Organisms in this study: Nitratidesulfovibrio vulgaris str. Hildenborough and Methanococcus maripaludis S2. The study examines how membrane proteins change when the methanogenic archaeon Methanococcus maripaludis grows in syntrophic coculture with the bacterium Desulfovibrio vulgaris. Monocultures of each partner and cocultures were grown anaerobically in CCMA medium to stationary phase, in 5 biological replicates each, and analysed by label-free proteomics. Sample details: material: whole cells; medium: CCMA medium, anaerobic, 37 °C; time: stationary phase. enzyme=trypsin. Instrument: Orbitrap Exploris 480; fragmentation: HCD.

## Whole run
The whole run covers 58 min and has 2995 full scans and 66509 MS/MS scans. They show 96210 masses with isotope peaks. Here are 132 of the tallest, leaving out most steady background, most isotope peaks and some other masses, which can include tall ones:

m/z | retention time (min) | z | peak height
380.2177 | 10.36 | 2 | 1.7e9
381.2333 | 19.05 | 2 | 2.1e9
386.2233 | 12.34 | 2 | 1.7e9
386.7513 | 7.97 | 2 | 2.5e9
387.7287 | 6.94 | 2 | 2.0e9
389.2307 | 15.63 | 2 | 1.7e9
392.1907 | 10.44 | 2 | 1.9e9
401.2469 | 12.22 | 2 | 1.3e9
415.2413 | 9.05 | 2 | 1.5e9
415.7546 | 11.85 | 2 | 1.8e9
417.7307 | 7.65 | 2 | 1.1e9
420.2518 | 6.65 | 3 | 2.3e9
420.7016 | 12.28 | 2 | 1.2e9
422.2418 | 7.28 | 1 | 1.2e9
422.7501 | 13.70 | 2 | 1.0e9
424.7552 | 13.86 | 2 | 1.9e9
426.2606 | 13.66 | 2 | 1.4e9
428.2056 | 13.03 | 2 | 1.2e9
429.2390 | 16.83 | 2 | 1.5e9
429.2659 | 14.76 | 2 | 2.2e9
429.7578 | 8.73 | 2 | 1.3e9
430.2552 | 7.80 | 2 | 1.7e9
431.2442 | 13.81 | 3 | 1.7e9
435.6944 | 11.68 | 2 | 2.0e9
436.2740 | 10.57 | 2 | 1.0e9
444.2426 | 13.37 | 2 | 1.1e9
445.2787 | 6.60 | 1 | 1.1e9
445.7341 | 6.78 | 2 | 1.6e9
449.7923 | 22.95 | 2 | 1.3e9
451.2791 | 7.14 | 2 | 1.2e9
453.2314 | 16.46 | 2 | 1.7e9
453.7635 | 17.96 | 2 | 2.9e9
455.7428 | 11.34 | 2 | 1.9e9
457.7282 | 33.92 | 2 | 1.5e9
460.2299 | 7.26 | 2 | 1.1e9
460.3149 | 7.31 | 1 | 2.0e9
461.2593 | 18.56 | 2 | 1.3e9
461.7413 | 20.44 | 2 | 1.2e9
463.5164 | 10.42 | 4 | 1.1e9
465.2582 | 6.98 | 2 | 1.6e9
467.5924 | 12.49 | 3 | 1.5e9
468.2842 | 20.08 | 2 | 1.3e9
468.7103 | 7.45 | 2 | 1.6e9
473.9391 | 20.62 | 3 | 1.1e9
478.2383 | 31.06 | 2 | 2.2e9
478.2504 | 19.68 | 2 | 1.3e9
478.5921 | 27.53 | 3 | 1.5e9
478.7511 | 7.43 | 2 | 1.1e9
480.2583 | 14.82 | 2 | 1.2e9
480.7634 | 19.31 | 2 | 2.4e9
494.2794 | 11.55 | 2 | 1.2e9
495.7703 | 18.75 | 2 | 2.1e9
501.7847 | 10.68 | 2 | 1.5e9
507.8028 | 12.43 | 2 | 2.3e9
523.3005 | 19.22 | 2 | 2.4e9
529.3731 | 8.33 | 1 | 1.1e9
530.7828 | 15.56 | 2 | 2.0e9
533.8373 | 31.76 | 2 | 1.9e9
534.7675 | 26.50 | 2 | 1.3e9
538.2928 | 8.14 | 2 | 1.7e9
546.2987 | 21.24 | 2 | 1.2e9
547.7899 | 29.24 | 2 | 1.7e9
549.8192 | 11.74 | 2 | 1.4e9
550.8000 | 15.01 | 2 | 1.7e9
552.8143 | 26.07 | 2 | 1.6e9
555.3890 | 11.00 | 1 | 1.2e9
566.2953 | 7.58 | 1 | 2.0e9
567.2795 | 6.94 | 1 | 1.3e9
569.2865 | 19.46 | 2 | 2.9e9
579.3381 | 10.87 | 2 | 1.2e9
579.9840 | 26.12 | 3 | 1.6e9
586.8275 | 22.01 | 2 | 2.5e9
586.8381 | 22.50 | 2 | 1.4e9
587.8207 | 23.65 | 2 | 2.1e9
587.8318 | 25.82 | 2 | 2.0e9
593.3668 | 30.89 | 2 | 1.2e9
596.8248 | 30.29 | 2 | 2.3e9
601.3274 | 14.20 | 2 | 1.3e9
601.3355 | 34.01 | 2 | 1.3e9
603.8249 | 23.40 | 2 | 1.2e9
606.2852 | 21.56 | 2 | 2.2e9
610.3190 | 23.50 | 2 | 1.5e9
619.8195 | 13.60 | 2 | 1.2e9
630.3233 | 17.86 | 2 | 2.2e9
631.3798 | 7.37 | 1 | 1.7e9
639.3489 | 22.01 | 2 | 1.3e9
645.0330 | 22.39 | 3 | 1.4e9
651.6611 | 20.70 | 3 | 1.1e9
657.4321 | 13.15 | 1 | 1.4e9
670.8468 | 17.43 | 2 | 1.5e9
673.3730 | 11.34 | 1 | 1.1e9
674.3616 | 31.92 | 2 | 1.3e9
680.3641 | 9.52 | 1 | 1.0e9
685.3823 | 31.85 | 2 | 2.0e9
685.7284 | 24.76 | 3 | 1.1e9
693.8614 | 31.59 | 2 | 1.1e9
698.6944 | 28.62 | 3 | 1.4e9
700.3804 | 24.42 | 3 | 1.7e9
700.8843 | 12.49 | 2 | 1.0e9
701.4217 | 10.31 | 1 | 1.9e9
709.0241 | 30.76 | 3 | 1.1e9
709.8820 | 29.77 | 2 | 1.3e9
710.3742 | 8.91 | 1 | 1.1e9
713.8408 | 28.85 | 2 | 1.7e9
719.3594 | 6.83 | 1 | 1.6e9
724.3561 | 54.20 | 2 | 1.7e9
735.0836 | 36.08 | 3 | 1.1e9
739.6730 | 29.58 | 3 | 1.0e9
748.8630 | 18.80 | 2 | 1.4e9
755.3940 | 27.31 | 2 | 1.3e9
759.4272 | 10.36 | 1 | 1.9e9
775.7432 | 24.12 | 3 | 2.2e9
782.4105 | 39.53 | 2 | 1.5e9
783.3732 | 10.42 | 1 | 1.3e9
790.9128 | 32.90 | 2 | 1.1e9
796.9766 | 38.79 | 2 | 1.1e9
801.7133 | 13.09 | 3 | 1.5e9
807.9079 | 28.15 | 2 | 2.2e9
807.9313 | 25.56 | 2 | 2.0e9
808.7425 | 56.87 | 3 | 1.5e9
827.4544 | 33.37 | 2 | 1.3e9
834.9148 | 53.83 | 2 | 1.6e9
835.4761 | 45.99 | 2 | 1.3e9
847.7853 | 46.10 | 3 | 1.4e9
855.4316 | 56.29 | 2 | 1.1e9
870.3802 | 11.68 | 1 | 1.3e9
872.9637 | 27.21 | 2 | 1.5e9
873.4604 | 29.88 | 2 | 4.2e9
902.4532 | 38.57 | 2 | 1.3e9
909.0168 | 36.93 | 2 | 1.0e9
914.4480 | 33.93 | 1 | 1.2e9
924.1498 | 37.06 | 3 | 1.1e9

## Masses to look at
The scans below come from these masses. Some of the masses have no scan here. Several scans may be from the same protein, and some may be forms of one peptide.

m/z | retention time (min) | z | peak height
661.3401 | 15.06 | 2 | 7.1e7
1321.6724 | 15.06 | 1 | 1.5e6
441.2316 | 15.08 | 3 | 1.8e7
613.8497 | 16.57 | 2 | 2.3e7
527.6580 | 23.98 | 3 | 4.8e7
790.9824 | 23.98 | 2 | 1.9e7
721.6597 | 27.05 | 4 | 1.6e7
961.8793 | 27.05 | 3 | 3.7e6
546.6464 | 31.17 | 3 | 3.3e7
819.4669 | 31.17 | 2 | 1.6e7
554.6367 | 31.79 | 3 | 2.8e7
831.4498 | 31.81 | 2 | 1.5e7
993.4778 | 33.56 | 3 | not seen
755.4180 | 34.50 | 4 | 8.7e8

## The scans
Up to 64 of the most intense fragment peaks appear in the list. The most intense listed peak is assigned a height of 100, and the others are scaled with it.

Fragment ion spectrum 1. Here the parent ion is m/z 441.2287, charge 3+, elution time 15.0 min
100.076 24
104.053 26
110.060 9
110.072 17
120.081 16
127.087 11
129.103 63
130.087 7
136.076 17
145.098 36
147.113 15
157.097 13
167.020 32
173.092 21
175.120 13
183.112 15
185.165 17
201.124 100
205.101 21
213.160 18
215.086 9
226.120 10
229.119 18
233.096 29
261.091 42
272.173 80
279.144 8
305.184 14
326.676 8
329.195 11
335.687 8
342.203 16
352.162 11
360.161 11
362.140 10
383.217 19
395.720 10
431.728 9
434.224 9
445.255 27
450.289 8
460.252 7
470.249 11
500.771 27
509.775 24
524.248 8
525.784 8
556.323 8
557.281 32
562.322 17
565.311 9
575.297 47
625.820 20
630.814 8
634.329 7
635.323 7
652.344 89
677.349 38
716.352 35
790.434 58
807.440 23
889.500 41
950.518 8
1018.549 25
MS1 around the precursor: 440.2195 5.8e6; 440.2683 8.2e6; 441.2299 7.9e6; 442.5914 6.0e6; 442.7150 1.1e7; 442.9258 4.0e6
First choice: ATMEVLDKETGK (confidence 0.99)
From: S-adenosylmethionine synthase (mat, P0CW63, Methanococcus maripaludis)
Assignments: 147.113 = y1 | 305.184 = y3 | 434.224 = y4 | 562.322 = y5 | 677.349 = y6 | 790.434 = y7 | 395.720 = y7^2 | 889.500 = y8 | 445.255 = y8^2 | 1018.549 = y9 | 509.775 = y9^2 | 575.297 = y10^2 | 625.820 = y11^2 | 173.092 = b2 | 129.103 = y1-18 | 130.087 = y1-17 | 500.771 = y9-18^2 | 145.098 = a2 | 342.203 = internal EVL | 360.161 = internal MEV | 362.140 = internal TME | 104.053 = Imm-M

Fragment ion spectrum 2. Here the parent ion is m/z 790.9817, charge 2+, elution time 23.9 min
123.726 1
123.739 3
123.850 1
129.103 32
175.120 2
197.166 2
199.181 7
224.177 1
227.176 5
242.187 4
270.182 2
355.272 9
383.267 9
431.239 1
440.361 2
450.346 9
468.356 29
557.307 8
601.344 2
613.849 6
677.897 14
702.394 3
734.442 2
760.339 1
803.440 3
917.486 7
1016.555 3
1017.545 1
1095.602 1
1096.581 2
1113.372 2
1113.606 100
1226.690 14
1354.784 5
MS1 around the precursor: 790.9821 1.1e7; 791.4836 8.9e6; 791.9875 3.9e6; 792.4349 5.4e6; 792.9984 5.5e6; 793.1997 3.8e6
First choice: IIKLPVNTTAVNAAR (confidence 0.99)
From: S-adenosylmethionine synthase (mat, P0CW63, Methanococcus maripaludis)
Assignments: 175.120 = y1 | 431.239 = y4 | 601.344 = y6 | 702.394 = y7 | 803.440 = y8 | 917.486 = y9 | 1016.555 = y10 | 1113.606 = y11 | 557.307 = y11^2 | 1226.690 = y12 | 613.849 = y12^2 | 1354.784 = y13 | 677.897 = y13^2 | 734.442 = y14^2 | 227.176 = b2 | 355.272 = b3 | 468.356 = b4 | 1095.602 = y11-18 | 1096.581 = y11-17 | 450.346 = b4-18 | 199.181 = a2 | 440.361 = a4 | 242.187 = internal IK

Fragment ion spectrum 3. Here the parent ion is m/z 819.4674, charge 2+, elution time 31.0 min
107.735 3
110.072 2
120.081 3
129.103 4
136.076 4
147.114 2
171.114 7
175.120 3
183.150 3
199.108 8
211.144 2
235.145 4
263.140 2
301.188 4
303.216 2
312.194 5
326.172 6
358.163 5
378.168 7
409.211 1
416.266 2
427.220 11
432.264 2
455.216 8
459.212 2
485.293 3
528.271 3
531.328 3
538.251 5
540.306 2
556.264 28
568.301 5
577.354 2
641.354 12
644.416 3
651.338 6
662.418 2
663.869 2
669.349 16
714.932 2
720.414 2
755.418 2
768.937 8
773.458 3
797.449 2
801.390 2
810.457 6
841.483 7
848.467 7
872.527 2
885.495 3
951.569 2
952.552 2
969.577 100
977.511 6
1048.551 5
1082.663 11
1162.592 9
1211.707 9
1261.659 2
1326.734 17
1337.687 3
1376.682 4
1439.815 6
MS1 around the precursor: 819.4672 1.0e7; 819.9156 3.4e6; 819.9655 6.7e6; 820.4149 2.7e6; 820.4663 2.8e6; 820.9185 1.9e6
First choice: TPIDEIPVEIVERK (confidence 0.99)
From: S-adenosylmethionine synthase (mat, P0CW63, Methanococcus maripaludis)
Assignments: 147.114 = y1 | 303.216 = y2 | 432.264 = y3 | 531.328 = y4 | 644.416 = y5 | 773.458 = y6 | 872.527 = y7 | 969.577 = y8 | 485.293 = y8^2 | 1082.663 = y9 | 1211.707 = y10 | 1326.734 = y11 | 663.869 = y11^2 | 1439.815 = y12 | 720.414 = y12^2 | 768.937 = y13^2 | 199.108 = b2 | 312.194 = b3 | 427.220 = b4 | 556.264 = b5 | 669.349 = b6 | 129.103 = y1-18 | 951.569 = y8-18 | 952.552 = y8-17 | 409.211 = b4-18 | 538.251 = b5-18 | 651.338 = b6-18 | 171.114 = a2 | 528.271 = a5 | 641.354 = a6 | 810.457 = p-18^2 | 183.150 = internal PI-28 | 211.144 = internal PI | 326.172 = internal PID | 358.163 = internal IDE | 455.216 = internal PIDE | 568.301 = internal PIDEI
Looks chimeric with: VYDVNAEGEFVLQR [z=2] - 175.120 = y1 | 263.140 = b2 | 378.168 = b3 | 416.266 = y3 | 848.467 = y7 | 977.511 = y8 | 1048.551 = y9 | 1162.592 = y10 | 1261.659 = y11 | 1376.682 = y12

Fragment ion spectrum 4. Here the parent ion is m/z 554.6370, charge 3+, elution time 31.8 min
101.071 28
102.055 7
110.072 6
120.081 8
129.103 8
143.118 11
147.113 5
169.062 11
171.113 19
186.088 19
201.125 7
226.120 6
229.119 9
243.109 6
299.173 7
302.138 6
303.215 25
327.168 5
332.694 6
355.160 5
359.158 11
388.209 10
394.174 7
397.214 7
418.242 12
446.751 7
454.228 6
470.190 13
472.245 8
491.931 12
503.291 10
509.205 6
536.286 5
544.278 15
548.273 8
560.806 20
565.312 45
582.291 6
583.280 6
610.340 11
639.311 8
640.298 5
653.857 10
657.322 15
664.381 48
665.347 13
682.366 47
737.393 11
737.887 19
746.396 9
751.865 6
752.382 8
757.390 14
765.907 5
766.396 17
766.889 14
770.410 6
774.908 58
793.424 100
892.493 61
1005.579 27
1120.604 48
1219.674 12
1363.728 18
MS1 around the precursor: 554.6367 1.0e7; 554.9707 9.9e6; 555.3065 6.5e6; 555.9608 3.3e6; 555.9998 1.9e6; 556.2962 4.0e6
First choice: IGQGSVDLVEVFDRK (confidence 0.99)
From: S-adenosylmethionine synthase (mat, P0CW63, Methanococcus maripaludis)
Assignments: 147.113 = y1 | 303.215 = y2 | 418.242 = y3 | 565.312 = y4 | 664.381 = y5 | 332.694 = y5^2 | 793.424 = y6 | 397.214 = y6^2 | 892.493 = y7 | 446.751 = y7^2 | 1005.579 = y8 | 503.291 = y8^2 | 1120.604 = y9 | 560.806 = y9^2 | 1219.674 = y10 | 610.340 = y10^2 | 653.857 = y11^2 | 1363.728 = y12 | 682.366 = y12^2 | 746.396 = y13^2 | 774.908 = y14^2 | 171.113 = b2 | 299.173 = b3 | 657.322 = b7 | 770.410 = b8 | 129.103 = y1-18 | 388.209 = y6-18^2 | 737.393 = y13-18^2 | 737.887 = y13-17^2 | 765.907 = y14-18^2 | 766.396 = y14-17^2 | 639.311 = b7-18 | 640.298 = b7-17 | 143.118 = a2 | 186.088 = internal GQ | 201.125 = internal DL-28 | 229.119 = internal DL | 243.109 = internal GQG | 302.138 = internal SVD | 359.158 = internal GSVD | 101.071 = Imm-Q | 102.055 = Imm-E | 120.081 = Imm-F

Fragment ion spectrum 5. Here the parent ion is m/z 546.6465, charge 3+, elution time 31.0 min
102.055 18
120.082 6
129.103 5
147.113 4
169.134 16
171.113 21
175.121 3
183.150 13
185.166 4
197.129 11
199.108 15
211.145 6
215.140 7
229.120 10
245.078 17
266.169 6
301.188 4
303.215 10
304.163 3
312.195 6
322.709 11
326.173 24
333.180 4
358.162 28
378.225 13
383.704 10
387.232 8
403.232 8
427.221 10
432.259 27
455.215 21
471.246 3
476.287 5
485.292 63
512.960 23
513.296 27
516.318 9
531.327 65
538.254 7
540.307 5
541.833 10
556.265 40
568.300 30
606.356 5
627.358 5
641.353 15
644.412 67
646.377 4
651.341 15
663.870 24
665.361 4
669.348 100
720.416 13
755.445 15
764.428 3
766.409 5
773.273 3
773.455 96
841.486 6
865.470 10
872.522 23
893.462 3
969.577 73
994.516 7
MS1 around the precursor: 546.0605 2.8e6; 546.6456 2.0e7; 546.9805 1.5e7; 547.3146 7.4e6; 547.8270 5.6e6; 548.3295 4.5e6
Same neutral mass as scan 3, in a different charge state and at about the same time. Shared peaks include scan 3's y4, y5, y6, y7, y8, y8^2, y11^2 and y12^2.
First choice: TPIDEIPVEIVERK (confidence 0.99)
From: S-adenosylmethionine synthase (mat, P0CW63, Methanococcus maripaludis)
Assignments: 147.113 = y1 | 303.215 = y2 | 432.259 = y3 | 531.327 = y4 | 266.169 = y4^2 | 644.412 = y5 | 322.709 = y5^2 | 773.455 = y6 | 387.232 = y6^2 | 872.522 = y7 | 969.577 = y8 | 485.292 = y8^2 | 541.833 = y9^2 | 606.356 = y10^2 | 663.870 = y11^2 | 720.416 = y12^2 | 512.960 = y13^3 | 199.108 = b2 | 312.195 = b3 | 427.221 = b4 | 556.265 = b5 | 669.348 = b6 | 766.409 = b7 | 865.470 = b8 | 994.516 = b9 | 129.103 = y1-18 | 755.445 = y6-18 | 378.225 = y6-18^2 | 476.287 = y8-18^2 | 538.254 = b5-18 | 651.341 = b6-18 | 171.113 = a2 | 641.353 = a6 | 169.134 = internal PV-28 | 183.150 = internal PI-28 | 197.129 = internal PV | 211.145 = internal PI | 229.120 = internal ID | 245.078 = internal DE | 326.173 = internal PID | 358.162 = internal IDE | 455.215 = internal PIDE | 471.246 = internal IDEI | 568.300 = internal PIDEI | 102.055 = Imm-E | 513.296 = y13^3+i

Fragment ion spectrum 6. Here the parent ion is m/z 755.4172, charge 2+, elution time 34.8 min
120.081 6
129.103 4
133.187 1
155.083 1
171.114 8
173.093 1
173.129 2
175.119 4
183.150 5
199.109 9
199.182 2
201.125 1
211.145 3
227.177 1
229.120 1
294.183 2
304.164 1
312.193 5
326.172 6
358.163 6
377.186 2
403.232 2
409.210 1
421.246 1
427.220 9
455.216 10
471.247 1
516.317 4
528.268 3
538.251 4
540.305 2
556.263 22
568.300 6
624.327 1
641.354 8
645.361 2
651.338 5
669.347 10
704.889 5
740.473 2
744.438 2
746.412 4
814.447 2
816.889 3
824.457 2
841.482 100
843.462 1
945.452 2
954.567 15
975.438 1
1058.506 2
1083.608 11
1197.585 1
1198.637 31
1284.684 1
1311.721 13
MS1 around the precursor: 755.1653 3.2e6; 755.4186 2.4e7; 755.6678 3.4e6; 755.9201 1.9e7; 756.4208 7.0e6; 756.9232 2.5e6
Compared with scan 5, the neutral mass is about 128.10 Da lighter. Shared peaks include scan 5's b2, b3, b4, b5 and b6. Moved by the same mass: that scan's y2 to 175.119 (y1 here), y3 to 304.164 (y2 here), y4 to 403.232 (y3 here), y5 to 516.317 (y4 here), y6 to 645.361 (y5 here).
First choice: TPIDEIPVEIVER (confidence 0.99)
From: S-adenosylmethionine synthase (mat, P0CW63, Methanococcus maripaludis)
Assignments: 175.119 = y1 | 304.164 = y2 | 403.232 = y3 | 516.317 = y4 | 645.361 = y5 | 841.482 = y7 | 421.246 = y7^2 | 954.567 = y8 | 1083.608 = y9 | 1198.637 = y10 | 1311.721 = y11 | 704.889 = y12^2 | 199.109 = b2 | 312.193 = b3 | 427.220 = b4 | 556.263 = b5 | 669.347 = b6 | 824.457 = y7-17 | 294.183 = b3-18 | 409.210 = b4-18 | 538.251 = b5-18 | 651.338 = b6-18 | 171.114 = a2 | 528.268 = a5 | 641.354 = a6 | 746.412 = p-18^2 | 183.150 = internal PI-28 | 201.125 = internal ID-28 | 211.145 = internal PI | 229.120 = internal ID | 326.172 = internal PID | 358.163 = internal IDE | 455.216 = internal PIDE | 471.247 = internal IDEI | 568.300 = internal PIDEI

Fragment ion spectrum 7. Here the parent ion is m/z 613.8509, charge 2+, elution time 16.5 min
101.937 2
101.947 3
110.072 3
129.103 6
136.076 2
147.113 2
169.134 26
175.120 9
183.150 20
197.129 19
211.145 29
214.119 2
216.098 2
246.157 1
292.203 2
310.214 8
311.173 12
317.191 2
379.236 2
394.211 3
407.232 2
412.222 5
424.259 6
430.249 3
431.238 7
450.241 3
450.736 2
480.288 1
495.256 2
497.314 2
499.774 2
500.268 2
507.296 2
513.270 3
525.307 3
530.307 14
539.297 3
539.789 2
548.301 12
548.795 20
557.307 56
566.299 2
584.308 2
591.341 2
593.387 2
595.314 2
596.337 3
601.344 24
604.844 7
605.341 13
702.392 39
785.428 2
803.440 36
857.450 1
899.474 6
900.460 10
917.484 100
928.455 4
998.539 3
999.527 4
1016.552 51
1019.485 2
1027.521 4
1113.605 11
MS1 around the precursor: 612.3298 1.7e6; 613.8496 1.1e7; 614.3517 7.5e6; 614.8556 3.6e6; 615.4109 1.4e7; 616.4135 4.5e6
Compared with scan 2, this peptide measures about 354.26 Da lighter. Recurring here: scan 2's y4, y6, y7, y8, y9, y10, y11 and y11^2.
First choice: LPVNTTAVNAAR (confidence 0.99)
From: S-adenosylmethionine synthase (mat, P0CW63, Methanococcus maripaludis)
Assignments: 175.120 = y1 | 246.157 = y2 | 317.191 = y3 | 431.238 = y4 | 530.307 = y5 | 601.344 = y6 | 702.392 = y7 | 803.440 = y8 | 917.484 = y9 | 1016.552 = y10 | 1113.605 = y11 | 557.307 = y11^2 | 211.145 = b2 | 310.214 = b3 | 424.259 = b4 | 525.307 = b5 | 785.428 = y8-18 | 899.474 = y9-18 | 900.460 = y9-17 | 450.241 = y9-18^2 | 450.736 = y9-17^2 | 998.539 = y10-18 | 999.527 = y10-17 | 499.774 = y10-18^2 | 500.268 = y10-17^2 | 548.301 = y11-18^2 | 548.795 = y11-17^2 | 292.203 = b3-18 | 407.232 = b4-17 | 507.296 = b5-18 | 183.150 = a2 | 497.314 = a5 | 604.844 = p-18^2 | 605.341 = p-17^2 | 169.134 = internal PV-28 | 197.129 = internal PV | 214.119 = internal VN | 216.098 = internal NT | 311.173 = internal PVN | 412.222 = internal PVNT | 513.270 = internal PVNTT | 584.308 = internal PVNTTA

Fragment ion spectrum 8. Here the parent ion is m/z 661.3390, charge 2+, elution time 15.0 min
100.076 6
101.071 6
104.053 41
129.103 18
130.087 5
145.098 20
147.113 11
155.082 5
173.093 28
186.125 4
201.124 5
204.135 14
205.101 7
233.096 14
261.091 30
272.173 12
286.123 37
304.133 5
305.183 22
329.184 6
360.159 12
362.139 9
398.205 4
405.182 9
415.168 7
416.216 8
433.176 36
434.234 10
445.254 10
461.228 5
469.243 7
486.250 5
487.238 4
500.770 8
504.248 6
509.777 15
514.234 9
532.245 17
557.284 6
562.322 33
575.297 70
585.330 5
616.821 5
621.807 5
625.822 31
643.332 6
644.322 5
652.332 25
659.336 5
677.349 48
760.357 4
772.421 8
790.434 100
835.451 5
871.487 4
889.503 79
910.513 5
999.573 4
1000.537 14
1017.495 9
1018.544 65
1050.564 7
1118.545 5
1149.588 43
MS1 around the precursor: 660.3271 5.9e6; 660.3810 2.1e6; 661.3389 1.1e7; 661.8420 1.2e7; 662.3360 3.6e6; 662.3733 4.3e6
The same neutral mass as scan 1, at another charge and at about the same time. Shared peaks include that scan's y6, y7, y8, y8^2, y9, y9^2, y10^2 and y11^2.
First choice: ATMEVLDKETGK (confidence 0.99)
From: S-adenosylmethionine synthase (mat, P0CW63, Methanococcus maripaludis)
Assignments: 147.113 = y1 | 204.135 = y2 | 305.183 = y3 | 562.322 = y5 | 677.349 = y6 | 790.434 = y7 | 889.503 = y8 | 445.254 = y8^2 | 1018.544 = y9 | 509.777 = y9^2 | 1149.588 = y10 | 575.297 = y10^2 | 625.822 = y11^2 | 173.093 = b2 | 304.133 = b3 | 433.176 = b4 | 532.245 = b5 | 760.357 = b7 | 1017.495 = b9 | 1118.545 = b10 | 129.103 = y1-18 | 130.087 = y1-17 | 186.125 = y2-18 | 416.216 = y4-18 | 659.336 = y6-18 | 772.421 = y7-18 | 871.487 = y8-18 | 1000.537 = y9-18 | 500.770 = y9-18^2 | 616.821 = y11-18^2 | 155.082 = b2-18 | 286.123 = b3-18 | 415.168 = b4-18 | 514.234 = b5-18 | 145.098 = a2 | 405.182 = a4 | 504.248 = a5 | 652.332 = p-18^2 | 205.101 = internal TM-28 | 233.096 = internal TM | 261.091 = internal ME | 360.159 = internal MEV | 362.139 = internal TME | 104.053 = Imm-M

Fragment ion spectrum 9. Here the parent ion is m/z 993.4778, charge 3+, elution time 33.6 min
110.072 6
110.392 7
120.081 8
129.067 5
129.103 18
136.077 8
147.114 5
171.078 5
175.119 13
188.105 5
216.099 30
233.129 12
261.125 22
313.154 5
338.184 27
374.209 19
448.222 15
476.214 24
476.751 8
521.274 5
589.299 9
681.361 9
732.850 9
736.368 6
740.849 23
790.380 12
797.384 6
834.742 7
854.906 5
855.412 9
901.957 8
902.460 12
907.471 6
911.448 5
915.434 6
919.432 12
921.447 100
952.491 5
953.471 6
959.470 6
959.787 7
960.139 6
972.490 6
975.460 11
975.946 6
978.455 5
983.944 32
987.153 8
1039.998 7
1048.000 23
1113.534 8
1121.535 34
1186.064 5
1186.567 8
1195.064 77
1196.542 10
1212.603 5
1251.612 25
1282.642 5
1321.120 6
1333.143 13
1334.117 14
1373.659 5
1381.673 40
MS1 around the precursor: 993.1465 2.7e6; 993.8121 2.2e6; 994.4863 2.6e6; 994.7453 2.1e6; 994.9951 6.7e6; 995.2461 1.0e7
First choice: unidentified

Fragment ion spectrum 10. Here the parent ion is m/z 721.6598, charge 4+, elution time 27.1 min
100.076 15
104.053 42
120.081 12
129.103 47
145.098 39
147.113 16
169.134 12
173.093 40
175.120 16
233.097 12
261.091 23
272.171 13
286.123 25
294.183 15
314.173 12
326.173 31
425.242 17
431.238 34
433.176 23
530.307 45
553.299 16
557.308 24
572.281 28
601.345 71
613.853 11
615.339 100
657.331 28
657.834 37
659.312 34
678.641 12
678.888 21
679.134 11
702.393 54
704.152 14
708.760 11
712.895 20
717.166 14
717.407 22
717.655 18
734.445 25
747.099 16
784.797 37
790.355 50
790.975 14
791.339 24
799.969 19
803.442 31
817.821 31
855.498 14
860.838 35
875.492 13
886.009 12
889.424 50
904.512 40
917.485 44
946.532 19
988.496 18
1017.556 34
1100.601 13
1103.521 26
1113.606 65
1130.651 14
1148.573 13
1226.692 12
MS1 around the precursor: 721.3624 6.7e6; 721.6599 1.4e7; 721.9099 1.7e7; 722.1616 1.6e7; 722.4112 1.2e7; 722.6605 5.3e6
Compared with scan 2, the neutral mass is about 1302.66 Da heavier. Shared peaks include scan 2's y7, y8, y9, y11, y11^2, y12, y12^2 and y14^2.
First choice: ATMEVLDKETGKIIKLPVNTTAVNAAR (confidence 0.99)
From: S-adenosylmethionine synthase (mat, P0CW63, Methanococcus maripaludis)
Assignments: 175.120 = y1 | 431.238 = y4 | 530.307 = y5 | 601.345 = y6 | 702.393 = y7 | 803.442 = y8 | 917.485 = y9 | 1113.606 = y11 | 557.308 = y11^2 | 1226.692 = y12 | 613.853 = y12^2 | 734.445 = y14^2 | 790.975 = y15^2 | 708.760 = y20^3 | 747.099 = y21^3 | 784.797 = y22^3 | 817.821 = y23^3 | 860.838 = y24^3 | 904.512 = y25^3 | 678.641 = y25^4 | 173.093 = b2 | 433.176 = b4 | 886.009 = b16^2 | 286.123 = b3-18 | 145.098 = a2 | 717.407 = p-17^4 | 233.097 = internal TM | 261.091 = internal ME | 104.053 = Imm-M | 678.888 = y25^4+i | 679.134 = y25^4+2i | 717.655 = p-17^4+i
Looks chimeric with: GAPLDVVMSPGAGDR [z=2] - 553.299 = b6 | 572.281 = y6 | 659.312 = y7 | 790.355 = y8 | 889.424 = y9 | 988.496 = y10 | 1103.521 = y11

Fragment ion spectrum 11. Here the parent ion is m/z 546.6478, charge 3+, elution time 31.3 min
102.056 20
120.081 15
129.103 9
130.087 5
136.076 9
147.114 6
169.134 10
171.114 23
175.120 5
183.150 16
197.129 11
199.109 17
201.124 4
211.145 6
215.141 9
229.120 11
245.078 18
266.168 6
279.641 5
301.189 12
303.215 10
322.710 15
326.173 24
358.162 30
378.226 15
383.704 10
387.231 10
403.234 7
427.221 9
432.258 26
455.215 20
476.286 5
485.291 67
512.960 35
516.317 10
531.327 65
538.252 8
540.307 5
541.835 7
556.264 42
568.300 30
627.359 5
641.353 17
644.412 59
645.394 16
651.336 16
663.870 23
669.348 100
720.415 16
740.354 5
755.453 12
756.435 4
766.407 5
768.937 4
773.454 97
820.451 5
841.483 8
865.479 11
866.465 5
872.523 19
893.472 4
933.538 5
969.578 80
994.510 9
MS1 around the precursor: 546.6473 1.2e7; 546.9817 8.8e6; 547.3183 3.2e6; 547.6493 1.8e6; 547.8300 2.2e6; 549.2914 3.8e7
The same neutral mass as scan 3, in a different charge state and at about the same time. The peaks in common include that scan's y5, y6, y7, y8, y8^2, y11^2, y12^2 and y13^2.
First choice: TPIDEIPVEIVERK (confidence 0.99)
From: S-adenosylmethionine synthase (mat, P0CW63, Methanococcus maripaludis)
Assignments: 147.114 = y1 | 303.215 = y2 | 432.258 = y3 | 531.327 = y4 | 266.168 = y4^2 | 644.412 = y5 | 322.710 = y5^2 | 773.454 = y6 | 387.231 = y6^2 | 872.523 = y7 | 969.578 = y8 | 485.291 = y8^2 | 541.835 = y9^2 | 663.870 = y11^2 | 720.415 = y12^2 | 768.937 = y13^2 | 512.960 = y13^3 | 199.109 = b2 | 427.221 = b4 | 556.264 = b5 | 669.348 = b6 | 766.407 = b7 | 865.479 = b8 | 994.510 = b9 | 129.103 = y1-18 | 130.087 = y1-17 | 756.435 = y6-17 | 378.226 = y6-18^2 | 476.286 = y8-18^2 | 538.252 = b5-18 | 651.336 = b6-18 | 171.114 = a2 | 641.353 = a6 | 169.134 = internal PV-28 | 183.150 = internal PI-28 | 197.129 = internal PV | 201.124 = internal ID-28 | 211.145 = internal PI | 229.120 = internal ID | 245.078 = internal DE | 326.173 = internal PID | 358.162 = internal IDE | 455.215 = internal PIDE | 568.300 = internal PIDEI | 102.056 = Imm-E

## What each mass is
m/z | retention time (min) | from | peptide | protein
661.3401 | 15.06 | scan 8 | ATMEVLDKETGK | mat
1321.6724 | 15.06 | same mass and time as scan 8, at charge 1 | ATMEVLDKETGK | mat
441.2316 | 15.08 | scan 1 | ATMEVLDKETGK | mat
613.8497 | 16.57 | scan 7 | LPVNTTAVNAAR | mat
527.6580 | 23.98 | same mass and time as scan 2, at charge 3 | IIKLPVNTTAVNAAR | mat
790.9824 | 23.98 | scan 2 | IIKLPVNTTAVNAAR | mat
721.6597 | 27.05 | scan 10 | ATMEVLDKETGKIIKLPVNTTAVNAAR | mat
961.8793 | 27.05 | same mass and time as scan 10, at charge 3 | ATMEVLDKETGKIIKLPVNTTAVNAAR | mat
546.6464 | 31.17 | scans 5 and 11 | TPIDEIPVEIVERK | mat
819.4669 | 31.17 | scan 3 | TPIDEIPVEIVERK | mat
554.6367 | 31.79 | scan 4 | IGQGSVDLVEVFDRK | mat
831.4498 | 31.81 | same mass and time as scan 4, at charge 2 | IGQGSVDLVEVFDRK | mat
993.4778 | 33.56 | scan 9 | unknown | -
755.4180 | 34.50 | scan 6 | TPIDEIPVEIVER | mat

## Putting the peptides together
- Scans 1, 2, 3, 4, 5, 6, 7, 8, 10 and 11: 7 peptides of S-adenosylmethionine synthase (mat, P0CW63, Methanococcus maripaludis). These scans cover residues 12-25, 92-118 and 140-154 of its 405 residues.